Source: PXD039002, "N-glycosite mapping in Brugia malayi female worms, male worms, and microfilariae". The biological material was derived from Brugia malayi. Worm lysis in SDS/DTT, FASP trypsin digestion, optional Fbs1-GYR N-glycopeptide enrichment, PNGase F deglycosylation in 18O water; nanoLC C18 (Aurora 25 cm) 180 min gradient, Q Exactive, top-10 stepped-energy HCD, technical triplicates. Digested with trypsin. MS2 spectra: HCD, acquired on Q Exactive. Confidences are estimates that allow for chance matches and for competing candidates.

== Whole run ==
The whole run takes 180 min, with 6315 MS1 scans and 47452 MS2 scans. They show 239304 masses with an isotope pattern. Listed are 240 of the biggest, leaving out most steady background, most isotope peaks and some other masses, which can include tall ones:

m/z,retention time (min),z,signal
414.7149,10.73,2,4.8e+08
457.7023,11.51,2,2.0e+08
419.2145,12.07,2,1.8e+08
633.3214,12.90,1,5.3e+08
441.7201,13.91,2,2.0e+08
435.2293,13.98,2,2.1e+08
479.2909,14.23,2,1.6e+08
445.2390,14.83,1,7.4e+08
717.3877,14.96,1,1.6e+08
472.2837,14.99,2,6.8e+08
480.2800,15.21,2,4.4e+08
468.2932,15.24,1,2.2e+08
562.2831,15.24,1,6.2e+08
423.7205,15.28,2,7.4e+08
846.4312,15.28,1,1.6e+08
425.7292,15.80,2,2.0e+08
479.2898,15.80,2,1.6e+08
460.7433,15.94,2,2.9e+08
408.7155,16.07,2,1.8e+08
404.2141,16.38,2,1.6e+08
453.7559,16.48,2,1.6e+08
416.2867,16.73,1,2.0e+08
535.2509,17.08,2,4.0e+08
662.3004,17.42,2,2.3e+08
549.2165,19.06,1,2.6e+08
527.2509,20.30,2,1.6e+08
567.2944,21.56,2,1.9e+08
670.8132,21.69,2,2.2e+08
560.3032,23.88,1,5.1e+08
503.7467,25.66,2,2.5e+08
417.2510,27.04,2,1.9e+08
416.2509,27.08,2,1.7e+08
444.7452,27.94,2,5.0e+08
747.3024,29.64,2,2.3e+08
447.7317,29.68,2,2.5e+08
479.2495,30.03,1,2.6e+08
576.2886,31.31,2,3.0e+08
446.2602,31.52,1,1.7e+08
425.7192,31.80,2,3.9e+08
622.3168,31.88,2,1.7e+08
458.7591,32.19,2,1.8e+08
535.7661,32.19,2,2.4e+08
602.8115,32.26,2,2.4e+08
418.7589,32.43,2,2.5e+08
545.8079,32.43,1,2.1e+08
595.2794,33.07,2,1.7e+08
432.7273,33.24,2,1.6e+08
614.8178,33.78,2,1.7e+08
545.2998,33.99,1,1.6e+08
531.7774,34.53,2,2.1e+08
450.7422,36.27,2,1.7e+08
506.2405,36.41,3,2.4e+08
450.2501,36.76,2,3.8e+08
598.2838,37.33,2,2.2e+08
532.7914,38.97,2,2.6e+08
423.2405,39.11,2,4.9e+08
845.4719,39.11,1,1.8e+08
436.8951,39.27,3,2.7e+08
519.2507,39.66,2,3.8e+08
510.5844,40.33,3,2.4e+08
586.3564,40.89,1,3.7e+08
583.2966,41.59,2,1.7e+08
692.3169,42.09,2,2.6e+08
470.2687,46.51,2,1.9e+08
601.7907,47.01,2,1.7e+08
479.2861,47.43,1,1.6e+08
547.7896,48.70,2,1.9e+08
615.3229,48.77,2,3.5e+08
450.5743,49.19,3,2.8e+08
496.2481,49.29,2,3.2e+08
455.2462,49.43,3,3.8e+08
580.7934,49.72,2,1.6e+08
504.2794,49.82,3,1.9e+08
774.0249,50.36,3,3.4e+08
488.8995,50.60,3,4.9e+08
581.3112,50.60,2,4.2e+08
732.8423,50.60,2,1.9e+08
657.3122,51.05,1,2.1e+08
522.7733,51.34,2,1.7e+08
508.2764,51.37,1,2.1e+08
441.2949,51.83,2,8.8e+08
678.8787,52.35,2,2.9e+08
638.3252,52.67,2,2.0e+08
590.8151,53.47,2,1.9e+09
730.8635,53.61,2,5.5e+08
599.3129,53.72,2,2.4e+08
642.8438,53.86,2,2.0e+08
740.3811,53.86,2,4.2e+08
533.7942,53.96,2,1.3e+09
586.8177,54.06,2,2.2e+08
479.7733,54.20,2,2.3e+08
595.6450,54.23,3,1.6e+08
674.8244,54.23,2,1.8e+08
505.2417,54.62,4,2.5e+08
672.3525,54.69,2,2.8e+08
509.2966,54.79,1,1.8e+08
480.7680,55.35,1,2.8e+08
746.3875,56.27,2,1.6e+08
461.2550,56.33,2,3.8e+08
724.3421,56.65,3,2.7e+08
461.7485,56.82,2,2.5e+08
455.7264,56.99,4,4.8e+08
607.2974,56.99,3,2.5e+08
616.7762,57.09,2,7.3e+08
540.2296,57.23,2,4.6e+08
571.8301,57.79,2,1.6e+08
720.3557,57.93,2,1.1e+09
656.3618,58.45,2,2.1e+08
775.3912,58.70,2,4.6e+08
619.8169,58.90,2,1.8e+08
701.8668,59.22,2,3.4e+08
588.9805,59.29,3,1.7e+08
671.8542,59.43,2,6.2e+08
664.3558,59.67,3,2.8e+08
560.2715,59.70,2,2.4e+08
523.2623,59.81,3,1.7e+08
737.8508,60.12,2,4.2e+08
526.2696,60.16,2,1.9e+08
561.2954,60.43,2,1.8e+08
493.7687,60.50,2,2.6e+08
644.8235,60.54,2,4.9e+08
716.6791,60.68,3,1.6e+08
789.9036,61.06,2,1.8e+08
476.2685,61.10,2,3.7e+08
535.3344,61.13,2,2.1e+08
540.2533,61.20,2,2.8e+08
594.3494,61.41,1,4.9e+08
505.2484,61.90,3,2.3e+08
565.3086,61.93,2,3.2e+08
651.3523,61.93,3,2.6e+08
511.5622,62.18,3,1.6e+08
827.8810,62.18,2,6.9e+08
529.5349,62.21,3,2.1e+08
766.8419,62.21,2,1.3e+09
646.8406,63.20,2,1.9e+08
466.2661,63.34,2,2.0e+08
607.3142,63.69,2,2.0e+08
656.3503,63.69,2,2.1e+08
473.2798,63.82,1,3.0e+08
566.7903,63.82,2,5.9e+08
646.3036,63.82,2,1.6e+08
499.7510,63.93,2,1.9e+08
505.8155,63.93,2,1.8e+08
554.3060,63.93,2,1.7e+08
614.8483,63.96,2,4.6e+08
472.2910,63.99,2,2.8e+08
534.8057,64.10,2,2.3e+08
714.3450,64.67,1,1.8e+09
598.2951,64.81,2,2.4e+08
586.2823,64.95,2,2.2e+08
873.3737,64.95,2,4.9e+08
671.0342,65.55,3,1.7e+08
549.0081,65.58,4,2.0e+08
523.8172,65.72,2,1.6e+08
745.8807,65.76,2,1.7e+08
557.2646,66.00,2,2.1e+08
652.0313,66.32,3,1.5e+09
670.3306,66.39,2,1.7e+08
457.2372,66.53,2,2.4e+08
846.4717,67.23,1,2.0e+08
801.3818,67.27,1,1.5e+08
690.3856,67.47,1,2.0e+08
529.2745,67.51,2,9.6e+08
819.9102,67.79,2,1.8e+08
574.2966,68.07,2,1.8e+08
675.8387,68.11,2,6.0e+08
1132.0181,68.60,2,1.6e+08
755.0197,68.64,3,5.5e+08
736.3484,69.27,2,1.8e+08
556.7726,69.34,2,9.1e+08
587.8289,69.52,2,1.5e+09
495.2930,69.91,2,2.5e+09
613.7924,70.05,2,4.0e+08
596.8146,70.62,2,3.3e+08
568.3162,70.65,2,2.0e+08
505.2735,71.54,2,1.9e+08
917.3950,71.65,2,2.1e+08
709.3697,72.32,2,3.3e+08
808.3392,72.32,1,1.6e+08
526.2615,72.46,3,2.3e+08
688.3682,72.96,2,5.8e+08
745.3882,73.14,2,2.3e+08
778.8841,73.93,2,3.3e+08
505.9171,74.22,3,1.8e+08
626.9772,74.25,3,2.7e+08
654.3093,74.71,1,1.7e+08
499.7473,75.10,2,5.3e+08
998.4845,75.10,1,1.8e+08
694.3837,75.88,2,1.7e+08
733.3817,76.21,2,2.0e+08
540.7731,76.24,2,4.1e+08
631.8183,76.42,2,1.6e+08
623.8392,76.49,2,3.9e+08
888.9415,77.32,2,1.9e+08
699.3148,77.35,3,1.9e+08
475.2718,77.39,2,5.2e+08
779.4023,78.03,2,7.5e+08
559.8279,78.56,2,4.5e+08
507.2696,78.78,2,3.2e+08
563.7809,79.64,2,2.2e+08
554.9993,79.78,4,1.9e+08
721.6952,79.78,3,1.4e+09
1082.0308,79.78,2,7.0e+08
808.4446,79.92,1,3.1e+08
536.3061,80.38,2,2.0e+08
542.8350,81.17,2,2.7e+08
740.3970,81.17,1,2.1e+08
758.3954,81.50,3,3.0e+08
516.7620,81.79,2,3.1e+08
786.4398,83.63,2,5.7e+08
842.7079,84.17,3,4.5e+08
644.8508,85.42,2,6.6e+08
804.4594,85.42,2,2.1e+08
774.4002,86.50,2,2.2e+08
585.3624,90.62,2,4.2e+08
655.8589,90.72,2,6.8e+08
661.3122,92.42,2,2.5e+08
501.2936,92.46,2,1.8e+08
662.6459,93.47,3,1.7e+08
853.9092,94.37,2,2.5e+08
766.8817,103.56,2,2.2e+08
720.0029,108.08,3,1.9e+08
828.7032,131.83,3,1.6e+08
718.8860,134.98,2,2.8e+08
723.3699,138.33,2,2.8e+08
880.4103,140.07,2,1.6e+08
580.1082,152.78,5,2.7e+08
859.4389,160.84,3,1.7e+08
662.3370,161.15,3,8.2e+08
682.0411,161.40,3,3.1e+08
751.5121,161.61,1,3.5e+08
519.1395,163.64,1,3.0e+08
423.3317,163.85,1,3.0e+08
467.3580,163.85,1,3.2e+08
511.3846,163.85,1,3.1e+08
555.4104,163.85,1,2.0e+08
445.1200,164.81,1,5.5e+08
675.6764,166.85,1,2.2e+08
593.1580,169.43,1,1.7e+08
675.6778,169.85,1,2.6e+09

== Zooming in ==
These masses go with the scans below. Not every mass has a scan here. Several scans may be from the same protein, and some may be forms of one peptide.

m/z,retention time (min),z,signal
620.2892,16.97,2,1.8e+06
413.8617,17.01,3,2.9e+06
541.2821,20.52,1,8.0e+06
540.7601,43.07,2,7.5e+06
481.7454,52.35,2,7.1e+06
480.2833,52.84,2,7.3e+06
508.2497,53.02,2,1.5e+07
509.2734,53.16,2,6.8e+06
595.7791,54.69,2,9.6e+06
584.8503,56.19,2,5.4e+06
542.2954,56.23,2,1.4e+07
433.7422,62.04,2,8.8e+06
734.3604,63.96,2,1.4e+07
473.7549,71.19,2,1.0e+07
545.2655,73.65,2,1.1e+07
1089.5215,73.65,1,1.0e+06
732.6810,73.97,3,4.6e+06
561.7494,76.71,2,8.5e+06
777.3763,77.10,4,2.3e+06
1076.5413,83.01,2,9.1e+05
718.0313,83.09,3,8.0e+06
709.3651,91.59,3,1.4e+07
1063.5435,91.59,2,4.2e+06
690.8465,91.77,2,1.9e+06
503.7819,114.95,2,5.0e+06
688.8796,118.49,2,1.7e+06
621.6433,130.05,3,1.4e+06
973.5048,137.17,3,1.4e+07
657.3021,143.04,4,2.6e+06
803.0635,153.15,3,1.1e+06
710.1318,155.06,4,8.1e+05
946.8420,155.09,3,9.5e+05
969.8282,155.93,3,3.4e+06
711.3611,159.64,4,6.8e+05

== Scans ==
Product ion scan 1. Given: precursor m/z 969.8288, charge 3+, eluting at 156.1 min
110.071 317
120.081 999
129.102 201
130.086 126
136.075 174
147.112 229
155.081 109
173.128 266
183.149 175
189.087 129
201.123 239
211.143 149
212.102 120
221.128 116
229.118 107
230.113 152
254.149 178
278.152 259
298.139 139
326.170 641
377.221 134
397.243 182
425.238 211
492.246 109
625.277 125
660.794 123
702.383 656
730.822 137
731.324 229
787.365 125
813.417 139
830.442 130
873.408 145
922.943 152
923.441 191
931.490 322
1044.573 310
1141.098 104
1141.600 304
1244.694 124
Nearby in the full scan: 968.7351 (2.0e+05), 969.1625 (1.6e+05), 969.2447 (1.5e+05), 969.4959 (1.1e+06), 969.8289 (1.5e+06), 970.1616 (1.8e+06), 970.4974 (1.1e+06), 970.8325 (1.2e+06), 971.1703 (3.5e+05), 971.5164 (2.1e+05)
Match: DTPTTHFGSSFAAASIATVLTQPLDVMK as its M+1 isotope - 90%
Source protein: Bm5009 (bma-slc-25a10, A0A0K0JH57)
Matched peaks: H immonium = 110.07, F immonium = 120.08, y1-H2O = 129.10, y1-NH3 = 130.09, y1 = 147.11, int SI-CO = 173.13, int PL-CO = 183.15, a2 = 189.09, int SI = 201.12, int PL = 211.14, int TQ-H2O = 212.10, int LD = 229.12, int TQ = 230.11, y2 = 278.15, int PLD = 326.17, y3 = 377.22, int PLDV = 425.24, y4 = 492.25, b12 2+ = 625.28, b13 2+ = 660.79, y6 = 702.38, b15-H2O 2+ = 730.82, b15-H2O 2+ isotope = 731.32, b16-H2O 2+ = 787.37, y7-NH3 = 813.42, y7 = 830.44, b18-H2O 2+ = 873.41, b19-H2O 2+ = 922.94, b19-H2O 2+ isotope = 923.44, y8 = 931.49, y9 = 1044.57, y11 = 1244.69

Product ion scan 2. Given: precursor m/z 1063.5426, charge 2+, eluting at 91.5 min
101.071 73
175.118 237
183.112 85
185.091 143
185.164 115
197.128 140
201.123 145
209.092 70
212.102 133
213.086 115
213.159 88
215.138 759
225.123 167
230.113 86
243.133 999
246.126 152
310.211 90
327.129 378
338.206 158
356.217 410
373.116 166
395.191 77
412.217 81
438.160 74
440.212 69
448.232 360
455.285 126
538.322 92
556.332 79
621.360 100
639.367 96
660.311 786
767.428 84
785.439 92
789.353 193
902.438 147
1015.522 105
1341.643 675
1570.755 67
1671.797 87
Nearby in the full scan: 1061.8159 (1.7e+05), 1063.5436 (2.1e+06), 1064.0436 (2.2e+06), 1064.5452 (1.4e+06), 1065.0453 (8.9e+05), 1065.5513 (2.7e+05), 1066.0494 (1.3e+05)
Match: ELIVTTQPNDILEPDC(cam)IR - 99%
Source protein: DnaJ protein, putative (Bma-dnj-19, A0A4E9FHB4)
Matched peaks: Q immonium = 101.07, y1 = 175.12, int VT-H2O = 183.11, int PD-CO = 185.09, int IV-CO = 185.16, int VT = 201.12, int PN = 212.10, int PD = 213.09, int IV = 213.16, a2 = 215.14, b2-H2O = 225.12, int TQ = 230.11, b2 = 243.13, int PND = 327.13, b3-H2O = 338.21, b3 = 356.22, int PDC(cam) = 373.12, int PNDI = 440.21, y3 = 448.23, b4 = 455.29, b5-H2O = 538.32, b5 = 556.33, b6-H2O = 639.37, y5 = 660.31, b7-H2O = 767.43, b7 = 785.44, y6 = 789.35, y7 = 902.44, y8 = 1015.52, y11 = 1341.64, y13 = 1570.76, y14 = 1671.80

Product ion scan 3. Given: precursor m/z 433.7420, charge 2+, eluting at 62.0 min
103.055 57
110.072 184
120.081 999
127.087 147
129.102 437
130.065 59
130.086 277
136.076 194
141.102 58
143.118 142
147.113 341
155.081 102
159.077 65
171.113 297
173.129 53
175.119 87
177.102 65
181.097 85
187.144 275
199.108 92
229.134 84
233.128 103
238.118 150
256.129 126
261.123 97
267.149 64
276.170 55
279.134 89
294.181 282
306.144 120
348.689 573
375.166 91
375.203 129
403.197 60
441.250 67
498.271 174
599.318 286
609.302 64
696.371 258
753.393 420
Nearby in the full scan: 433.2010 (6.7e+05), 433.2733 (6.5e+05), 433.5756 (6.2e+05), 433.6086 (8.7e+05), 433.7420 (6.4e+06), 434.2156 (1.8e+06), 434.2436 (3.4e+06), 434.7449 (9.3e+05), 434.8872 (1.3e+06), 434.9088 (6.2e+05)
Match: LGPTGFFK - 99%
Source protein: Bm5009 (bma-slc-25a10, A0A0K0JH57)
Matched peaks: F immonium = 120.08, int GP-CO = 127.09, y1-H2O = 129.10, y1-NH3 = 130.09, a2 = 143.12, y1 = 147.11, int GP = 155.08, int TG = 159.08, b2 = 171.11, int PT-H2O = 181.10, int PT = 199.11, int GPT-H2O = 238.12, int GPT = 256.13, y2-H2O = 276.17, y2 = 294.18, int TGF = 306.14, y6 2+ = 348.69, int PTGF = 403.20, y3 = 441.25, y4 = 498.27, y5 = 599.32, y6 = 696.37, y7 = 753.39

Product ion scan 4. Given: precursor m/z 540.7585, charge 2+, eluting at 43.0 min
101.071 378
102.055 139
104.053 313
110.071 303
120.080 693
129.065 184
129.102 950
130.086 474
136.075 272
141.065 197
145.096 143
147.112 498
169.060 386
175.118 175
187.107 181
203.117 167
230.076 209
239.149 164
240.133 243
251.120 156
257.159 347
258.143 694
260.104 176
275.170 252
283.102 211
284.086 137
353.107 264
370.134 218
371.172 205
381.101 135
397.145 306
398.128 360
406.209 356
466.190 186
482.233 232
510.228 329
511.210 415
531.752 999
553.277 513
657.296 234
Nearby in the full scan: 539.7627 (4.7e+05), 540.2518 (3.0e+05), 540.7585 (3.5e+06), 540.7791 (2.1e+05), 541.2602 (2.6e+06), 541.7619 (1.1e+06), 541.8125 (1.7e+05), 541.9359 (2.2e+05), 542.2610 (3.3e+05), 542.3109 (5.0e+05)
Match: QGDNLFMQK - 99%
Source protein: DnaJ protein, putative (Bma-dnj-19, A0A4E9FHB4)
Matched peaks: a1 = 101.07, M immonium = 104.05, F immonium = 120.08, y1-H2O = 129.10, y1-NH3 = 130.09, y1 = 147.11, b2-NH3 = 169.06, int DN = 230.08, y2-H2O = 257.16, y2-NH3 = 258.14, int MQ = 260.10, y2 = 275.17, b3-H2O = 283.10, b3-NH3 = 284.09, b4-H2O = 397.15, b4-NH3 = 398.13, y3 = 406.21, b5-H2O = 510.23, b5-NH3 = 511.21, parent-H2O 2+ = 531.75, y4 = 553.28, b6-H2O = 657.30

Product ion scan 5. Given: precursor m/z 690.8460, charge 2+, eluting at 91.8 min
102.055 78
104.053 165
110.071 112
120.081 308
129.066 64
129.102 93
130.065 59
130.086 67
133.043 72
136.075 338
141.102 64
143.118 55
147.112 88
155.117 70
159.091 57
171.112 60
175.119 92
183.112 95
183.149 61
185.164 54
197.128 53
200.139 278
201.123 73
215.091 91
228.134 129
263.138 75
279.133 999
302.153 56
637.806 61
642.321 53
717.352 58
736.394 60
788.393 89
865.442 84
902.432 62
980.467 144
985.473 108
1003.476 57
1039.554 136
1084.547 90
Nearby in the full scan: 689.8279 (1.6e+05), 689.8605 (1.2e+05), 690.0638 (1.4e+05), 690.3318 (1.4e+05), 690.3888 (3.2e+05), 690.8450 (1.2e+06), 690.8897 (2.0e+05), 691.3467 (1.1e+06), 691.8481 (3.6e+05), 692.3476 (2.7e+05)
Match: LGMVDEAFETLR - 99%
Source protein: BMA-TAG-315 (bma-tftc-3, A0A0K0JSX4)
Matched peaks: E immonium = 102.06, M immonium = 104.05, F immonium = 120.08, a2 = 143.12, b2 = 171.11, y1 = 175.12, b3 = 302.15, y6 = 736.39, y7 = 865.44, y8 = 980.47

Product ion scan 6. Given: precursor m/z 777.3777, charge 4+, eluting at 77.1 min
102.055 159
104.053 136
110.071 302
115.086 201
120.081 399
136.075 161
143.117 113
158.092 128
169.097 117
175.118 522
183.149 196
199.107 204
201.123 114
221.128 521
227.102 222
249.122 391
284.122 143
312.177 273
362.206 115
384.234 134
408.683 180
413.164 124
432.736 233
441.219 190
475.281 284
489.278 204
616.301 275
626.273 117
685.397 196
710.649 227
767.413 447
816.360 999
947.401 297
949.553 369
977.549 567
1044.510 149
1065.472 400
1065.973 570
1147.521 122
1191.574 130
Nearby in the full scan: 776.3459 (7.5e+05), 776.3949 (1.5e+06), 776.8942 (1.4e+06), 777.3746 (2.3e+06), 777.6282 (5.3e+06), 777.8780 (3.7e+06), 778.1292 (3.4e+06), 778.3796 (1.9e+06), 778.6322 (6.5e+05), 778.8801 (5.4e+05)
Match: LGGRPQTGPLPEGENVEEVSLMPYDEHR - 90%
Source protein: DnaJ protein, putative (Bma-dnj-19, A0A4E9FHB4)
Matched peaks: E immonium = 102.06, M immonium = 104.05, H immonium = 110.07, Y immonium = 136.08, a2 = 143.12, y1-NH3 = 158.09, y1 = 175.12, int PE-CO = 199.11, int SL = 201.12, int PE = 227.10, int PEG = 284.12, y2 = 312.18, b4 = 384.23, y6 2+ = 408.68, int PEGE = 413.16, b9 2+ = 432.74, y3 = 441.22, b10 2+ = 489.28, int PEGENV = 626.27, y18 3+ = 710.65, b8 = 767.41, y6 = 816.36, y7 = 947.40, a10 = 949.55, b10 = 977.55, y18 2+ = 1065.47, y18 2+ isotope = 1065.97, y9 = 1147.52

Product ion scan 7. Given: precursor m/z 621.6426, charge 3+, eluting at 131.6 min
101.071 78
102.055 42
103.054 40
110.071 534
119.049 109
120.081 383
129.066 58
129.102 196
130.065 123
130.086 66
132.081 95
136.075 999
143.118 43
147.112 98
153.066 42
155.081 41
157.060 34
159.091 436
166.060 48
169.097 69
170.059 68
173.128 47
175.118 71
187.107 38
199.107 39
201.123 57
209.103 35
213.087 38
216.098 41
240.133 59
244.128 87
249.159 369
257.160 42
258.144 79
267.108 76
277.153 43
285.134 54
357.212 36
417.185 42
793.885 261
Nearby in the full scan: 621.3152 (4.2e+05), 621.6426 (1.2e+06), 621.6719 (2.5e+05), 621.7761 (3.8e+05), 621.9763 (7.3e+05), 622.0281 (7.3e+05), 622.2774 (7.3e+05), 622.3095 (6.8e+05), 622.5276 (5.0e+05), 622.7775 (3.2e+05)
Match: none found

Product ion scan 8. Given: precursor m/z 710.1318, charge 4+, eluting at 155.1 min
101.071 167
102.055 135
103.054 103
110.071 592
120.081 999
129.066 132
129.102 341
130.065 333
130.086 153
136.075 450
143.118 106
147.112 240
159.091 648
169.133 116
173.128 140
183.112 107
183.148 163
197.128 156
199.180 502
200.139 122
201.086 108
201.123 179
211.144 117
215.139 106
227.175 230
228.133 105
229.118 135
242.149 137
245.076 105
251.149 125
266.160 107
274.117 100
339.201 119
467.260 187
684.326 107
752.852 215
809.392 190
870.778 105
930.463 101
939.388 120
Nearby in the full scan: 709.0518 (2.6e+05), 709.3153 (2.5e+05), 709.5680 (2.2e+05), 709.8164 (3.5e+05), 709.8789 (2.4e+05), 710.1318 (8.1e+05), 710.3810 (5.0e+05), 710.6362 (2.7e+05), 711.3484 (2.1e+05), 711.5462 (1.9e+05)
Match: LIPLQQWVQLISTNEGAEYQQLHK as its M+1 isotope - 60%; alternatively another sequence or form - 40%
Source protein: Fatty acid synthase (Bm2014, A0A4E9F532), if the peptide is right
Matched peaks: Q immonium = 101.07, E immonium = 102.06, H immonium = 110.07, y1-H2O = 129.10, y1-NH3 = 130.09, Y immonium = 136.08, y1 = 147.11, W immonium = 159.09, a2 = 199.18, b2 = 227.18, y2-H2O = 266.16, int PLQ = 339.20, int PLQQ = 467.26, y13 2+ = 752.85, y14 2+ = 809.39, y22 3+ = 870.78

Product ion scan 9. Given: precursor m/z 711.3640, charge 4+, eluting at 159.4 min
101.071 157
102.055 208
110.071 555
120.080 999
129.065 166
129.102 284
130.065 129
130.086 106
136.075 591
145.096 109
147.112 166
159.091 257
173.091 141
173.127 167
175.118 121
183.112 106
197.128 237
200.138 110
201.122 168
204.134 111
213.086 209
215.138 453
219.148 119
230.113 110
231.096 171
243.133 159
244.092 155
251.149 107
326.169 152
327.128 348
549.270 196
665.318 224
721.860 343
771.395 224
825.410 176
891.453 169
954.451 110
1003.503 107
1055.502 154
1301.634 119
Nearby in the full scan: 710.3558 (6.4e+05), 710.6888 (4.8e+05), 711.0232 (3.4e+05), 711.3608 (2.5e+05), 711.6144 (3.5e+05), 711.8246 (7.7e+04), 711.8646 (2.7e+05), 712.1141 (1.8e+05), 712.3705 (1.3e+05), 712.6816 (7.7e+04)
Match: MIHHLNLGSPDNLVFVTEYIEC(cam)LK - 90%
Source protein: BMA-ZTF-7 (bma-ztf-7, A0A0H5S6W0)
Matched peaks: E immonium = 102.06, H immonium = 110.07, F immonium = 120.08, y1-H2O = 129.10, y1-NH3 = 130.09, Y immonium = 136.08, y1 = 147.11, int VT-CO = 173.13, int VT-H2O = 183.11, int VT = 201.12, int PD = 213.09, int IE-CO = 215.14, int TE = 231.10, int IE = 243.13, int IH = 251.15, int PDN = 327.13, y4 = 549.27, b12 2+ = 665.32, b13 2+ = 721.86, b14 2+ = 771.40, y6 = 825.41, y7 = 954.45, b9 = 1003.50, y8 = 1055.50, y10 = 1301.63

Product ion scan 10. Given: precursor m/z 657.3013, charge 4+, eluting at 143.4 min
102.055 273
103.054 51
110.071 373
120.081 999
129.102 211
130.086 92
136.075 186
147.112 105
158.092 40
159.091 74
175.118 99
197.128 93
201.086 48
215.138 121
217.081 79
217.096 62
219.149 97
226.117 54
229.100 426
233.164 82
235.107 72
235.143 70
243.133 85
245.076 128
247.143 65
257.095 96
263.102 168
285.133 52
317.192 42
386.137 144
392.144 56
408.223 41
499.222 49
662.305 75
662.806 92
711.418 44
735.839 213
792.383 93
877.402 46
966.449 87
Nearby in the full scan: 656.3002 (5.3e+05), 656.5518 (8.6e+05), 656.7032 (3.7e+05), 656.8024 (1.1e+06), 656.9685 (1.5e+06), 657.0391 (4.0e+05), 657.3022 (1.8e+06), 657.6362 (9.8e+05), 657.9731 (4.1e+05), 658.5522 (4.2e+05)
Match: not identified

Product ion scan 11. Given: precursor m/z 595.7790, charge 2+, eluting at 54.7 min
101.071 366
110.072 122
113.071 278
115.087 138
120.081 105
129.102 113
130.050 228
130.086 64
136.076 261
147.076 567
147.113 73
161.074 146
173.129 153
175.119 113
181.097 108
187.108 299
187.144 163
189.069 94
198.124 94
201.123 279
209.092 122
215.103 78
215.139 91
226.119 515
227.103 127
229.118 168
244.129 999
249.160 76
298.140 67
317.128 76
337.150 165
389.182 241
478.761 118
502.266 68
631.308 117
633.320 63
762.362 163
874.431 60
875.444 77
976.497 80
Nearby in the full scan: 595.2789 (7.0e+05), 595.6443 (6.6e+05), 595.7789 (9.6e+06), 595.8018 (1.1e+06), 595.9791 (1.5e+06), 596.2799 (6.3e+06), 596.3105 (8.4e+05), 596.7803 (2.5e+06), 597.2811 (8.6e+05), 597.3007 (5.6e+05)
Match: unidentified

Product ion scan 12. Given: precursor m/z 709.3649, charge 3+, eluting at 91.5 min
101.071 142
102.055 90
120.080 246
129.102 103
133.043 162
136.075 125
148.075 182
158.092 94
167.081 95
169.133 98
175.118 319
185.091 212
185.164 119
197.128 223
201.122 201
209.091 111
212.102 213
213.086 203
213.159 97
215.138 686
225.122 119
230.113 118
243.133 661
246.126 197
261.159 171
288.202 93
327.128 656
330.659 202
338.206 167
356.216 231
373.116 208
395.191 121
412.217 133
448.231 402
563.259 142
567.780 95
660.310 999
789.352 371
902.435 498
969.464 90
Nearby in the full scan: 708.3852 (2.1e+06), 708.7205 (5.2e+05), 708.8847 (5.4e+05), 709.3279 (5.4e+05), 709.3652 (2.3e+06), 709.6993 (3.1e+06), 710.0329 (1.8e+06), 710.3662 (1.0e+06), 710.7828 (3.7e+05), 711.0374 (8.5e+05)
Same neutral mass as scan 2, in a different charge state and at about the same time. Shared peaks include scan 2's b2, b3, y1, y3, y5, y6 and y7.
Match: ELIVTTQPNDILEPDC(cam)IR - 99%
Source protein: DnaJ protein, putative (Bma-dnj-19, A0A4E9FHB4)
Matched peaks: Q immonium = 101.07, a1 = 102.06, C(cam) immonium = 133.04, y1-NH3 = 158.09, y1 = 175.12, int PD-CO = 185.09, int IV-CO = 185.16, int VT = 201.12, int PN = 212.10, int PD = 213.09, int IV = 213.16, a2 = 215.14, b2-H2O = 225.12, int TQ = 230.11, b2 = 243.13, y2 = 288.20, int PND = 327.13, y5 2+ = 330.66, b3-H2O = 338.21, b3 = 356.22, int PDC(cam) = 373.12, y3 = 448.23, y4 = 563.26, y5 = 660.31, y6 = 789.35, y7 = 902.44

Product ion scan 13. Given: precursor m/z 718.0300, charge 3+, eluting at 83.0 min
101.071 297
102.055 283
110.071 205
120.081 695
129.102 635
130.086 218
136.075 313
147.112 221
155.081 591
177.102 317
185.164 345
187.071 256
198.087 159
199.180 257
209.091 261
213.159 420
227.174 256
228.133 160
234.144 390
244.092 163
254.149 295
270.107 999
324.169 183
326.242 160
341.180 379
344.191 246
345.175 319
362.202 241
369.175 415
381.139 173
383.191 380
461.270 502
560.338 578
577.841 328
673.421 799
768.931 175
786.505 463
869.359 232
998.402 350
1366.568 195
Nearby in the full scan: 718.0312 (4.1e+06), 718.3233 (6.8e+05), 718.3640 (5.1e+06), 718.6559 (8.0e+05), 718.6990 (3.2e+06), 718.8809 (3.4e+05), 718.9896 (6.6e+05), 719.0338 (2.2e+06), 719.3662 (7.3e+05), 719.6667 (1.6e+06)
Match: GEGDQEPGVEPGDVIIVVQSK - 99%
Source protein: DnaJ protein, putative (Bma-dnj-19, A0A4E9FHB4)
Matched peaks: Q immonium = 101.07, E immonium = 102.06, y1-H2O = 129.10, y1-NH3 = 130.09, y1 = 147.11, int PG = 155.08, int VI-CO = 185.16, b2 = 187.07, int II-CO = 199.18, int VI = 213.16, int II = 227.17, int VQ = 228.13, y2 = 234.14, b3 = 244.09, int PGV = 254.15, int PGD = 270.11, int VII = 326.24, y3-H2O = 344.19, y3-NH3 = 345.18, y3 = 362.20, int PGDV = 369.18, int EPGV = 383.19, y4 = 461.27, y5 = 560.34, y11 2+ = 577.84, y6 = 673.42, y15 2+ = 768.93, y7 = 786.51, b9 = 869.36, b10 = 998.40, b14 = 1366.57

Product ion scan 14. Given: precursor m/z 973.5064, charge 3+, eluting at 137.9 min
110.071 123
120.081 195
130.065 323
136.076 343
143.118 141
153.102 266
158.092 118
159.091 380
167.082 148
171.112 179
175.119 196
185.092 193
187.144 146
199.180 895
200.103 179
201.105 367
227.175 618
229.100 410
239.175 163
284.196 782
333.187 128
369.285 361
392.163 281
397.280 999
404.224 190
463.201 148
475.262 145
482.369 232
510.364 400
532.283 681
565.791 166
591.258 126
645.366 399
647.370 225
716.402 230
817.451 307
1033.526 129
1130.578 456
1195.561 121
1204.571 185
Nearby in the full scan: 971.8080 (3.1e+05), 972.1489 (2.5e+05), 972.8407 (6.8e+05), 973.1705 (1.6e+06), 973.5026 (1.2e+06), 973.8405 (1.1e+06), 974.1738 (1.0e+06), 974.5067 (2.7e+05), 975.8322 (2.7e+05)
Match: no confident match

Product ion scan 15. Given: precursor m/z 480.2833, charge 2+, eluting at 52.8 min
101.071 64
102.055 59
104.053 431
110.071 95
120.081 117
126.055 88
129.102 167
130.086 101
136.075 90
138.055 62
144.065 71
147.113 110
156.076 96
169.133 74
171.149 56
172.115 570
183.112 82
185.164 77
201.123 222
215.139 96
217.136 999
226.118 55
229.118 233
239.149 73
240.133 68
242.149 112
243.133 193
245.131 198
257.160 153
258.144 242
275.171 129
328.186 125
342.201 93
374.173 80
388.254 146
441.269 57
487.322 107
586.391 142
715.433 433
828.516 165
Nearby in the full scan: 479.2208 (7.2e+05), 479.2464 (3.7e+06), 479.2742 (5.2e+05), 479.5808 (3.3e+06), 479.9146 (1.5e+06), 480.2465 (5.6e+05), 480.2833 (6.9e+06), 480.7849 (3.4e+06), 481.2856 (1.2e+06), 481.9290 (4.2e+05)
Match: MLEVVIQK - 99%
Source protein: DnaJ protein, putative (Bma-dnj-19, A0A4E9FHB4)
Matched peaks: Q immonium = 101.07, E immonium = 102.06, M immonium = 104.05, y1-H2O = 129.10, y1-NH3 = 130.09, y1 = 147.11, int EV-CO = 201.12, int LE-CO = 215.14, a2 = 217.14, int EV = 229.12, int IQ = 242.15, int LE = 243.13, b2 = 245.13, y2-H2O = 257.16, y2-NH3 = 258.14, y2 = 275.17, int EVV = 328.19, int LEV = 342.20, b3 = 374.17, y3 = 388.25, int LEVV = 441.27, y4 = 487.32, y5 = 586.39, y6 = 715.43, y7 = 828.52

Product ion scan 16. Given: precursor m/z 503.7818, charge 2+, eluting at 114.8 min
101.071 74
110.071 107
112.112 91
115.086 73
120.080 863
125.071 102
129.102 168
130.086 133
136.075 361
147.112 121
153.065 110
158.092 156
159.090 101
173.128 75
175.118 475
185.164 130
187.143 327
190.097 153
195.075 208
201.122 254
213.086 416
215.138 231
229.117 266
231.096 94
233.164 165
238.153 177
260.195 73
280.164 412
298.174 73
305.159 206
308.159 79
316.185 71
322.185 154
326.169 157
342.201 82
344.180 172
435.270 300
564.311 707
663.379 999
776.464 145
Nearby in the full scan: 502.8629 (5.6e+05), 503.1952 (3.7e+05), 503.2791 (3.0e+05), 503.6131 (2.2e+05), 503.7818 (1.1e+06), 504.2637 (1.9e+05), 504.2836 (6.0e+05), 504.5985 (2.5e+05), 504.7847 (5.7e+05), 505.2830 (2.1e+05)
Match: (ac)-STLVELFR - 99%
Source protein: Fatty acid synthase (Bm2014, A0A4E9F532)
Matched peaks: F immonium = 120.08, y1-NH3 = 158.09, y1 = 175.12, int TL-CO = 187.14, int VE-CO = 201.12, b2-H2O = 213.09, int TL = 215.14, int VE = 229.12, b2 = 231.10, y2-NH3 = 305.16, a3 = 316.19, y2 = 322.19, b3-H2O = 326.17, int LVE = 342.20, b3 = 344.18, y3 = 435.27, y4 = 564.31, y5 = 663.38, y6 = 776.46

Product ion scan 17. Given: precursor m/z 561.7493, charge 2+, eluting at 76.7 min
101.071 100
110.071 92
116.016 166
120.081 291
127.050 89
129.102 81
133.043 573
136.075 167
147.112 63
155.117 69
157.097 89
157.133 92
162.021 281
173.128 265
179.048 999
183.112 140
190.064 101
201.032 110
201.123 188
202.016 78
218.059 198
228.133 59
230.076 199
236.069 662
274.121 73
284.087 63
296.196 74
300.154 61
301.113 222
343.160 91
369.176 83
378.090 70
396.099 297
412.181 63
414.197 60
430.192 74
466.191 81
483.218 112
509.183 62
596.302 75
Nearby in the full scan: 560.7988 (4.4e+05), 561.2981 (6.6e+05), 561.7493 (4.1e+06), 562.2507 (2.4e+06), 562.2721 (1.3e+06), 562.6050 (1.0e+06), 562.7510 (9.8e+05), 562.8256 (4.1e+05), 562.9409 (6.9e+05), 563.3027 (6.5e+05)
Match: ISLNDALC(cam)GC(cam) - 99%
Source protein: DnaJ protein, putative (Bma-dnj-19, A0A4E9FHB4)
Matched peaks: C(cam) immonium = 133.04, a2 = 173.13, y1 = 179.05, b2-H2O = 183.11, b2 = 201.12, y2-H2O = 218.06, int LN = 228.13, int ND = 230.08, y2 = 236.07, int LC(cam) = 274.12, b3-H2O = 296.20, int DAL = 300.15, int NDA = 301.11, int LND = 343.16, y3-H2O = 378.09, y3 = 396.10, int LNDA = 414.20, int SLND = 430.19, y4 = 509.18, b6-H2O = 596.30

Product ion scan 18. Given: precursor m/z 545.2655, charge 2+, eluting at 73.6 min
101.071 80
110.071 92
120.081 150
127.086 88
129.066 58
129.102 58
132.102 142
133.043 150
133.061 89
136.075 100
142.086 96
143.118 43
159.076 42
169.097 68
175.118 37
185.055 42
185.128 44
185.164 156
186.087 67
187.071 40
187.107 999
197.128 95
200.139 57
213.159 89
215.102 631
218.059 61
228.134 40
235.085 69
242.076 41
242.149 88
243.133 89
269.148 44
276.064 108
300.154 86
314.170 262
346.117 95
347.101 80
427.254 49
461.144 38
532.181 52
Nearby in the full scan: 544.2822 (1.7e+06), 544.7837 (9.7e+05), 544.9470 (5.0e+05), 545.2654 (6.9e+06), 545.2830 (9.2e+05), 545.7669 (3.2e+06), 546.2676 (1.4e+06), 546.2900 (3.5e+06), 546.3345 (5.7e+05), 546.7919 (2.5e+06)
Match: DVVIADC(cam)GQL - 90%
Source protein: Peptidyl-prolyl cis-trans isomerase (Bm9806, A0A0K0K0J4)
Matched peaks: Q immonium = 101.07, y1 = 132.10, C(cam) immonium = 133.04, int AD-CO = 159.08, int IA = 185.13, int VI-CO = 185.16, int GQ = 186.09, int AD = 187.07, a2 = 187.11, int VI = 213.16, b2 = 215.10, int C(cam)G = 218.06, y2-H2O = 242.15, y2-NH3 = 243.13, int DC(cam) = 276.06, y3-NH3 = 300.15, b3 = 314.17, int C(cam)GQ = 346.12, int ADC(cam) = 347.10, b4 = 427.25, int DC(cam)GQ = 461.14

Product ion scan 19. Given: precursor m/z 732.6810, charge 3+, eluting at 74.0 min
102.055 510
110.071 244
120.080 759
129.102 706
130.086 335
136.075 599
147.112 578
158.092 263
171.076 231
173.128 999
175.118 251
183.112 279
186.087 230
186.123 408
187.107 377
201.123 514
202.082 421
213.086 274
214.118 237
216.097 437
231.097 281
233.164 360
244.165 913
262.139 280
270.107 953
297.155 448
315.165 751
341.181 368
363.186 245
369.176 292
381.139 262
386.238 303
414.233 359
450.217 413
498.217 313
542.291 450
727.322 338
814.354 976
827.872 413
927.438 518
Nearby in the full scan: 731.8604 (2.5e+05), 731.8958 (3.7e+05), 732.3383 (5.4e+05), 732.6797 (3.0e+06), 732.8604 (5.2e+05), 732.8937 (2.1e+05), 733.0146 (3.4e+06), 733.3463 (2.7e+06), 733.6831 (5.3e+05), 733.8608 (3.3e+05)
Match: VTNVQPGDVETEISNYSTDK - 99%
Source protein: Fatty acid synthase (Bm2014, A0A4E9F532)
Matched peaks: E immonium = 102.06, y1-H2O = 129.10, y1-NH3 = 130.09, Y immonium = 136.08, y1 = 147.11, a2 = 173.13, b2-H2O = 183.11, int NV-CO = 186.12, b2 = 201.12, int SN = 202.08, int ET-H2O = 213.09, int NV = 214.12, int TN = 216.10, int ET = 231.10, y2 = 262.14, int PGD = 270.11, b3-H2O = 297.16, b3 = 315.17, y3 = 363.19, int PGDV = 369.18, a4 = 386.24, b4 = 414.23, y4 = 450.22, int PGDVE = 498.22, b5 = 542.29, y6 = 727.32, y7 = 814.35, y15 2+ = 827.87, y8 = 927.44

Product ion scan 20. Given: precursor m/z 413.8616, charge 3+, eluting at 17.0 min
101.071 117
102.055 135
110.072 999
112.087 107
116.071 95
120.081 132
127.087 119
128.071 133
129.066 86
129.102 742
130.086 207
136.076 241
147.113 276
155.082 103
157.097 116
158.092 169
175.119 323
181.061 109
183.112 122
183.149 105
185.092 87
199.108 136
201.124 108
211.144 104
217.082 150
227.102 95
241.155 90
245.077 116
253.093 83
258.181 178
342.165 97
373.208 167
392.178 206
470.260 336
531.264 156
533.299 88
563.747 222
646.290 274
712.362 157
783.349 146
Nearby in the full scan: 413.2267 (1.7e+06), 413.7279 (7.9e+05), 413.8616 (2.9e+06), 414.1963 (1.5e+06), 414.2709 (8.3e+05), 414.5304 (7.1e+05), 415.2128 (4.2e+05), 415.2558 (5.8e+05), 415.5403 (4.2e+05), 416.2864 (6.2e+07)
Match: IDEVHDNQNR - 99%
Source protein: Bm12863 (bma-hrpk-1.1, A0A0I9R3F8)
Matched peaks: Q immonium = 101.07, E immonium = 102.06, H immonium = 110.07, R-NH3 immonium = 112.09, y1-NH3 = 158.09, y1 = 175.12, a2 = 201.12, y6 2+ = 392.18, y4 = 531.26, y9 2+ = 563.75, y5 = 646.29, y6 = 783.35

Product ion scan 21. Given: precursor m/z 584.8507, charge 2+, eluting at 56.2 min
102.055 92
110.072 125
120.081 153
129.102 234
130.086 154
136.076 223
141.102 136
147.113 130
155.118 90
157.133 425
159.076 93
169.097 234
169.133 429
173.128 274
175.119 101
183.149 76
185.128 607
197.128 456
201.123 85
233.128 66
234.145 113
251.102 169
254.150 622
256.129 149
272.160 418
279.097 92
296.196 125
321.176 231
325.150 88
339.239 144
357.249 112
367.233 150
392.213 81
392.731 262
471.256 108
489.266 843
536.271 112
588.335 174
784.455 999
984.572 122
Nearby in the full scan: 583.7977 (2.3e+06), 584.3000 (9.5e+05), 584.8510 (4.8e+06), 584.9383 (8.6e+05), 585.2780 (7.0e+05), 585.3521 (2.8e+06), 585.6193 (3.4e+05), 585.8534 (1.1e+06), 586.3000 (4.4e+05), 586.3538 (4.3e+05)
Match: LASLPVVPASSK - 99%
Source protein: Fatty acid synthase (Bm2014, A0A4E9F532)
Matched peaks: y1-H2O = 129.10, y1-NH3 = 130.09, int PA-CO = 141.10, y1 = 147.11, a2 = 157.13, int AS = 159.08, int PA = 169.10, int PV-CO = 169.13, int SL-CO = 173.13, b2 = 185.13, int PV = 197.13, int SL = 201.12, y2 = 234.15, b3-H2O = 254.15, int PAS = 256.13, b3 = 272.16, int PVV = 296.20, y3 = 321.18, b4-H2O = 367.23, y4 = 392.21, y8 2+ = 392.73, y5-H2O = 471.26, y5 = 489.27, y6 = 588.34, y8 = 784.46, y10 = 984.57

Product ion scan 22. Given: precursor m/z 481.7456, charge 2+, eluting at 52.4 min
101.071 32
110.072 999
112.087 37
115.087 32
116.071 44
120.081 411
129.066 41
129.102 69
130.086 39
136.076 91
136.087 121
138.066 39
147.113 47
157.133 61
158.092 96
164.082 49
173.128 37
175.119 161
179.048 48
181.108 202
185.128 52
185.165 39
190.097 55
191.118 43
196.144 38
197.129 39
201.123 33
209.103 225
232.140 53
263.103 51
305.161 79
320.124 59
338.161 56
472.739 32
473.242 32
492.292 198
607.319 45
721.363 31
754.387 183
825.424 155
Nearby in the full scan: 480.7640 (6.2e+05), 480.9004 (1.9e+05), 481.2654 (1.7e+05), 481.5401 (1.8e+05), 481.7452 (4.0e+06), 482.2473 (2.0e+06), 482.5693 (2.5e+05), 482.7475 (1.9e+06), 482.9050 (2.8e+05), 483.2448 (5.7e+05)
Match: HAFDGLFR - 99%
Source protein: Bm5009 (bma-slc-25a10, A0A0K0JH57)
Matched peaks: H immonium = 110.07, R-NH3 immonium = 112.09, F immonium = 120.08, y1-NH3 = 158.09, y1 = 175.12, a2 = 181.11, b2 = 209.10, int FD = 263.10, y2-NH3 = 305.16, int FDG = 320.12, b3-H2O = 338.16, parent-H2O 2+ = 472.74, parent-H2O 2+ isotope = 473.24, y4 = 492.29, y5 = 607.32, y6 = 754.39, y7 = 825.42

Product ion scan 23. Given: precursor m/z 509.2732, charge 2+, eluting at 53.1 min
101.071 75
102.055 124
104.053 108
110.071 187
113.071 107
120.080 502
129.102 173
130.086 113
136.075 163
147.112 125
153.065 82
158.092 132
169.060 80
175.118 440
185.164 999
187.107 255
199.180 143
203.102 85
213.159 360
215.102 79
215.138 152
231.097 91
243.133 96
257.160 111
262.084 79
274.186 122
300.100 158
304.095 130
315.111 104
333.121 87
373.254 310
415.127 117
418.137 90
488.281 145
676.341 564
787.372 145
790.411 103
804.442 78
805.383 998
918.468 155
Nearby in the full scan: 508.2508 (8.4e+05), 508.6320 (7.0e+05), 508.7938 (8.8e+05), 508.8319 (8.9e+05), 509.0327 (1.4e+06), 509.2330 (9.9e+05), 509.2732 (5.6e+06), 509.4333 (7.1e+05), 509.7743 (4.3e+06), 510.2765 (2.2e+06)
Match: VIEGMDVVR - 90%; alternatively VLEGMDVVR - 10%
Leucine and isoleucine cannot be told apart here.
Source protein: Peptidyl-prolyl cis-trans isomerase (Bm9806, A0A0K0K0J4)
Matched peaks for the leading candidate: E immonium = 102.06, M immonium = 104.05, y1-NH3 = 158.09, y1 = 175.12, a2 = 185.16, int DV-CO = 187.11, b2 = 213.16, int DV = 215.10, int IE-CO = 215.14, int IE = 243.13, y2-NH3 = 257.16, y2 = 274.19, int GMD = 304.10, y3 = 373.25, y4 = 488.28, y6 = 676.34, y7-H2O = 787.37, y7 = 805.38, y8 = 918.47

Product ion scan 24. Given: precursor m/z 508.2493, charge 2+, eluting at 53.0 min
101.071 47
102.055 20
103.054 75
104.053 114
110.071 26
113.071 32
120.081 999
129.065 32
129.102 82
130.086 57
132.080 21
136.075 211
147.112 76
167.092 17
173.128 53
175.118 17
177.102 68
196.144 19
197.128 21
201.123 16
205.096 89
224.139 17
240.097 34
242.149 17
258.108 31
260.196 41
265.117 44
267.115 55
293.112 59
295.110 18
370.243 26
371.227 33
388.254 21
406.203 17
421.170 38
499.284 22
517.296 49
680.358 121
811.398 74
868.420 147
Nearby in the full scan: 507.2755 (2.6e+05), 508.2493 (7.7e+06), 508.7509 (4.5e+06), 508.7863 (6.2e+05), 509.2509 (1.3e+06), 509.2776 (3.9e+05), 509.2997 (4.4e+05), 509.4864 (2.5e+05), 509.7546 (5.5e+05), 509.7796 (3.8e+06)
Match: FGMYEQLK - 99%
Source protein: Bm5009 (bma-slc-25a10, A0A0K0JH57)
Matched peaks: Q immonium = 101.07, E immonium = 102.06, M immonium = 104.05, F immonium = 120.08, y1-H2O = 129.10, y1-NH3 = 130.09, Y immonium = 136.08, y1 = 147.11, a2 = 177.10, b2 = 205.10, int EQ-H2O = 240.10, int QL = 242.15, int EQ = 258.11, y2 = 260.20, int YE-CO = 265.12, int MY-CO = 267.12, int YE = 293.11, int MY = 295.11, y3-H2O = 370.24, y3-NH3 = 371.23, y3 = 388.25, y6 2+ = 406.20, int YEQ = 421.17, y4-H2O = 499.28, y4 = 517.30, y5 = 680.36, y6 = 811.40, y7 = 868.42

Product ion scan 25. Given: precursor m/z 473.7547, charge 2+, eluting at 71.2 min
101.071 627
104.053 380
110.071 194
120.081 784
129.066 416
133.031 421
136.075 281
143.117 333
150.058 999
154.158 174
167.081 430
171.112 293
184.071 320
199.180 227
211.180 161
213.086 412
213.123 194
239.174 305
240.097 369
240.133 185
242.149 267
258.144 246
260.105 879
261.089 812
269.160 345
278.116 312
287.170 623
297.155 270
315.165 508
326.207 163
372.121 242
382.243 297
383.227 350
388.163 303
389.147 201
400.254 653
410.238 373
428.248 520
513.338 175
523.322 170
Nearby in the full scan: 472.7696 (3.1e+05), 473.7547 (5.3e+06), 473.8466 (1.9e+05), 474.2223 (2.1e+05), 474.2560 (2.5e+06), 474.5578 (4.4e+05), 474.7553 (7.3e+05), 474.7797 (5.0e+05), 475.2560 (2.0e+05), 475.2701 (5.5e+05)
Match: LGSGLIQQM - 99%
Source protein: DnaJ protein, putative (Bma-dnj-19, A0A4E9FHB4)
Matched peaks: Q immonium = 101.07, M immonium = 104.05, a2 = 143.12, y1 = 150.06, b2 = 171.11, b3-H2O = 240.13, b3 = 258.14, y2-H2O = 260.11, y2-NH3 = 261.09, y2 = 278.12, a4 = 287.17, b4-H2O = 297.16, b4 = 315.17, y3-H2O = 388.16, y3-NH3 = 389.15, a5 = 400.25, b5-H2O = 410.24, b5 = 428.25, b6-H2O = 523.32

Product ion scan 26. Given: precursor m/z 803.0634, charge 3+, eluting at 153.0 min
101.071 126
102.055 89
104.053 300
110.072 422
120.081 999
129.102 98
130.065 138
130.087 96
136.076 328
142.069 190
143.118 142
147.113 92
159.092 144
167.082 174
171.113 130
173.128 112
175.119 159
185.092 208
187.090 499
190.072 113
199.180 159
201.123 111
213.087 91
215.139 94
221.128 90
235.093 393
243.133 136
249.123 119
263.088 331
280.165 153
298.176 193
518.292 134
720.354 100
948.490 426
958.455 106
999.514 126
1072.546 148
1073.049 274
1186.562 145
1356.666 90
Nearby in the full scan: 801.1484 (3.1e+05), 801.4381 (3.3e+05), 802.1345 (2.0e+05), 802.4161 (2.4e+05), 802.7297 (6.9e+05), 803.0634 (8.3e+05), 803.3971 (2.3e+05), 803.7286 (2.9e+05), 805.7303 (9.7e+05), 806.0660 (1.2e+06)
Match: MMFTPSLLEAVLDTHSDETIR as its M+1 isotope - 90%
Source protein: Fatty acid synthase (Bm2014, A0A4E9F532)
Matched peaks: E immonium = 102.06, M immonium = 104.05, H immonium = 110.07, F immonium = 120.08, int AV-CO = 143.12, int PS-H2O = 167.08, int AV = 171.11, int SL-CO = 173.13, y1 = 175.12, int PS = 185.09, int SL = 201.12, int TI = 215.14, int FT-CO = 221.13, a2 = 235.09, int LE = 243.13, int FT = 249.12, b2 = 263.09, int PSL-H2O = 280.17, int PSL = 298.18, y4 = 518.29, y6 = 720.35, y17 2+ = 948.49, y8 = 958.46, y19 2+ = 1072.55, y19 2+ isotope = 1073.05, y10 = 1186.56, y12 = 1356.67

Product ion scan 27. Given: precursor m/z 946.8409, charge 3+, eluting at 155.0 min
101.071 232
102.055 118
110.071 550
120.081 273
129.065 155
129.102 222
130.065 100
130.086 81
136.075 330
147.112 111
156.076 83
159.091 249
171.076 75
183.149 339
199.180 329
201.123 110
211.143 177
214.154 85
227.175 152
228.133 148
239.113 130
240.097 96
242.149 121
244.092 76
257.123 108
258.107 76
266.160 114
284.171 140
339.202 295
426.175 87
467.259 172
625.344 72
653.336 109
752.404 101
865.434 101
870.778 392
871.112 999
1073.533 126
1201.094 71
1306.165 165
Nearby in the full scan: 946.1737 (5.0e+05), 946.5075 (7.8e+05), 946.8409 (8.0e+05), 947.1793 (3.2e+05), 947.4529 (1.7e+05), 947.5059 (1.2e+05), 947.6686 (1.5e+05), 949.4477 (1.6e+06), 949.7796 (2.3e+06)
Match: LIPLQQWVQLISTNEGAEYQQLHK as its M+2 isotope - 35%; alternatively LIPLQQWVQLISTN(deam)EGAEYQQLHK as its M+1 isotope - 10%; alternatively another sequence or form - 55%
The extra dalton could be deamidation or an isotope peak.
Source protein: Fatty acid synthase (Bm2014, A0A4E9F532), if the peptide is right
Matched peaks for the leading candidate: Q immonium = 101.07, E immonium = 102.06, H immonium = 110.07, y1-H2O = 129.10, y1-NH3 = 130.09, Y immonium = 136.08, y1 = 147.11, W immonium = 159.09, a2 = 199.18, b2 = 227.18, int EGA-H2O = 240.10, int EGA = 258.11, y2-H2O = 266.16, y2 = 284.17, int PLQ = 339.20, int PLQQ = 467.26, int PLQQWV = 752.40, y22 3+ = 870.78, y22 3+ isotope = 871.11, y9 = 1073.53

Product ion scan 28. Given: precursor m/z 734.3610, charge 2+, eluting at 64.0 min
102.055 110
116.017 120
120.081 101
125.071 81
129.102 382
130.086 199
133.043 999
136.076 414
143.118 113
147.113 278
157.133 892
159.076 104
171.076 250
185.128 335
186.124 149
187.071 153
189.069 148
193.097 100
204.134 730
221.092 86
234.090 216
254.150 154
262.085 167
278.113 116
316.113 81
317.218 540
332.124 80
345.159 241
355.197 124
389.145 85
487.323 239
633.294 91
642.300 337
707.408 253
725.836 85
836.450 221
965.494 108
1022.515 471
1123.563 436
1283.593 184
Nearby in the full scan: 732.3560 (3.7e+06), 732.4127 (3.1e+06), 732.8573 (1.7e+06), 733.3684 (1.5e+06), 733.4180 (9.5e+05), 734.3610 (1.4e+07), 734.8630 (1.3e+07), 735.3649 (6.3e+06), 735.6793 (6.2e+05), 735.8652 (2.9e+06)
Match: ALC(cam)TGEEGYGILGK - 99%
Source protein: Peptidyl-prolyl cis-trans isomerase (Bm9806, A0A0K0K0J4)
Matched peaks: E immonium = 102.06, y1-H2O = 129.10, y1-NH3 = 130.09, C(cam) immonium = 133.04, Y immonium = 136.08, y1 = 147.11, a2 = 157.13, int TG = 159.08, b2 = 185.13, y2-H2O = 186.12, int GE = 187.07, int GY-CO = 193.10, y2 = 204.13, int GY = 221.09, int C(cam)T-CO = 234.09, int C(cam)T = 262.09, int GYG = 278.11, int GEE = 316.11, y3 = 317.22, b3 = 345.16, y5 = 487.32, y12-H2O 2+ = 633.29, y12 2+ = 642.30, y7 = 707.41, y8 = 836.45, y9 = 965.49, y10 = 1022.52, y11 = 1123.56, y12 = 1283.59

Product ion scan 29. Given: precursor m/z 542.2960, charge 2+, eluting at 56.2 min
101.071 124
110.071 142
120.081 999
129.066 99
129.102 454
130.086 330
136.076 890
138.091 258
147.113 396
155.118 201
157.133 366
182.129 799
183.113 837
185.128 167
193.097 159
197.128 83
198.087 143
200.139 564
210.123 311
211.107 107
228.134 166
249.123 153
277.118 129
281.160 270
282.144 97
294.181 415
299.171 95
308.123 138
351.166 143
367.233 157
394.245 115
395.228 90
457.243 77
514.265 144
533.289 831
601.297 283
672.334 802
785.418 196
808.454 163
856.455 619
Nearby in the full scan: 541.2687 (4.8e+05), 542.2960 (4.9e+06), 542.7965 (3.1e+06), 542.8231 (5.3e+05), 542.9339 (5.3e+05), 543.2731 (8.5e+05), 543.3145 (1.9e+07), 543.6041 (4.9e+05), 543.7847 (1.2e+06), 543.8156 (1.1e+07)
Match: QVAIASGYFK - 99%
Source protein: Bm5009 (bma-slc-25a10, A0A0K0JH57)
Matched peaks: a1 = 101.07, F immonium = 120.08, y1-H2O = 129.10, y1-NH3 = 130.09, Y immonium = 136.08, y1 = 147.11, int AI-CO = 157.13, int AI = 185.13, a2 = 200.14, b2-H2O = 210.12, b2-NH3 = 211.11, b2 = 228.13, b3-H2O = 281.16, b3-NH3 = 282.14, y2 = 294.18, b3 = 299.17, int SGY = 308.12, b4-H2O = 394.25, b4-NH3 = 395.23, y3 = 457.24, y4 = 514.27, parent-H2O 2+ = 533.29, y5 = 601.30, y6 = 672.33, y7 = 785.42, y8 = 856.46

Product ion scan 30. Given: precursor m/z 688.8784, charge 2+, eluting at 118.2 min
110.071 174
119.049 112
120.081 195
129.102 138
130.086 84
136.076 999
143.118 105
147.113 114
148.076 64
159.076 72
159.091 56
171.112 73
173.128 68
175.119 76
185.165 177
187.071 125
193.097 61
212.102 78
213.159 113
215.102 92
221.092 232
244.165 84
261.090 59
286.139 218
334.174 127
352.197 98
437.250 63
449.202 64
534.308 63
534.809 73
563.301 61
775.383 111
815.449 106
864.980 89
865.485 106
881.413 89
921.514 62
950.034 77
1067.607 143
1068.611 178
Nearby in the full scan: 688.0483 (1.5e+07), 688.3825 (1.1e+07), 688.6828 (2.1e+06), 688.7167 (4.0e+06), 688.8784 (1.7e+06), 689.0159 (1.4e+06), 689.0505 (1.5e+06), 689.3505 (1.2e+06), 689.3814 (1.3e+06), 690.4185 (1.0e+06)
Match: IVMELFSDVVPK - 90%
Source protein: Peptidyl-prolyl cis-trans isomerase (Bm9806, A0A0K0K0J4)
Matched peaks: F immonium = 120.08, y1-H2O = 129.10, y1-NH3 = 130.09, y1 = 147.11, a2 = 185.17, b2 = 213.16, y2 = 244.17

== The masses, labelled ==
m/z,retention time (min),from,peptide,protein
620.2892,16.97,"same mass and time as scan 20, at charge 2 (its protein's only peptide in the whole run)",IDEVHDNQNR,bma-hrpk-1.1 (rests on one peptide)
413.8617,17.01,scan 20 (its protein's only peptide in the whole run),IDEVHDNQNR,bma-hrpk-1.1 (rests on one peptide)
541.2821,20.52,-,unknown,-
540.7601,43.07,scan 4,QGDNLFMQK,Bma-dnj-19
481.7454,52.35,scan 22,HAFDGLFR,bma-slc-25a10
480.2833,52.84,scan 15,MLEVVIQK,Bma-dnj-19
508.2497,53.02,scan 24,FGMYEQLK,bma-slc-25a10
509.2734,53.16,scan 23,VIEGMDVVR,Peptidyl-prolyl cis-trans isomerase (A0A0K0K0J4)
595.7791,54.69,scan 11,unknown,-
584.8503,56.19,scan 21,LASLPVVPASSK,Fatty acid synthase (A0A4E9F532)
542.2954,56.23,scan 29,QVAIASGYFK,bma-slc-25a10
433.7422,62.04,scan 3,LGPTGFFK,bma-slc-25a10
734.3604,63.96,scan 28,ALC(cam)TGEEGYGILGK,Peptidyl-prolyl cis-trans isomerase (A0A0K0K0J4)
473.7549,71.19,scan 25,LGSGLIQQM,Bma-dnj-19
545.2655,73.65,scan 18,DVVIADC(cam)GQL,Peptidyl-prolyl cis-trans isomerase (A0A0K0K0J4)
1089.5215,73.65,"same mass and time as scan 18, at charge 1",DVVIADC(cam)GQL,Peptidyl-prolyl cis-trans isomerase (A0A0K0K0J4)
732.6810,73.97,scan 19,VTNVQPGDVETEISNYSTDK,Fatty acid synthase (A0A4E9F532)
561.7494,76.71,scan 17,ISLNDALC(cam)GC(cam),Bma-dnj-19
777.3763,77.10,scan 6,LGGRPQTGPLPEGENVEEVSLMPYDEHR,Bma-dnj-19
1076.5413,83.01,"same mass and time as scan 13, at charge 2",GEGDQEPGVEPGDVIIVVQSK,Bma-dnj-19
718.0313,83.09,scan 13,GEGDQEPGVEPGDVIIVVQSK,Bma-dnj-19
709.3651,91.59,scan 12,ELIVTTQPNDILEPDC(cam)IR,Bma-dnj-19
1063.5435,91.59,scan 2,ELIVTTQPNDILEPDC(cam)IR,Bma-dnj-19
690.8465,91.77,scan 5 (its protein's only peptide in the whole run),LGMVDEAFETLR,bma-tftc-3 (rests on one peptide)
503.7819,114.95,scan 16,(ac)-STLVELFR,Fatty acid synthase (A0A4E9F532)
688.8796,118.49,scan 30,IVMELFSDVVPK,Peptidyl-prolyl cis-trans isomerase (A0A0K0K0J4)
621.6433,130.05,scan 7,unknown,-
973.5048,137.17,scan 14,unknown,-
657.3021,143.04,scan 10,unknown,-
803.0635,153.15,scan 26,MMFTPSLLEAVLDTHSDETIR as its M+1 isotope,Fatty acid synthase (A0A4E9F532)
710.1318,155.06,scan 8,LIPLQQWVQLISTNEGAEYQQLHK as its M+1 isotope (uncertain),"Fatty acid synthase (A0A4E9F532), if the peptide is right"
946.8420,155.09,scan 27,LIPLQQWVQLISTNEGAEYQQLHK as its M+2 isotope (only a guess),"Fatty acid synthase (A0A4E9F532), if the peptide is right"
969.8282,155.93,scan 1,DTPTTHFGSSFAAASIATVLTQPLDVMK as its M+1 isotope,bma-slc-25a10
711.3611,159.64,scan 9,MIHHLNLGSPDNLVFVTEYIEC(cam)LK,bma-ztf-7

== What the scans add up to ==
- Scans 1, 3, 22, 24 and 29: 5 peptides of Bm5009 (bma-slc-25a10, A0A0K0JH57). These scans cover residues 93-100, 156-163, 200-237 and 261-268 of its 305 residues.
- Scans 2, 4, 6, 12, 13, 15, 17 and 25: 7 peptides of DnaJ protein, putative (Bma-dnj-19, A0A4E9FHB4). These scans cover residues 186-194, 228-235, 247-267, 275-283, 285-294, 305-322 and 368-395 of its 434 residues.
- Scans 16, 19, 21 and 26: 4 peptides of Fatty acid synthase (Bm2014, A0A4E9F532). These scans cover residues 2-9, 234-254, 489-500 and 1170-1189 of its 1238 residues. Scans 8 and 27 may belong here too.
- Scans 18, 23, 28 and 30: 4 peptides of Peptidyl-prolyl cis-trans isomerase (Bm9806, A0A0K0K0J4). These scans cover residues 20-31, 38-51, 139-147 and 162-171 of its 171 residues.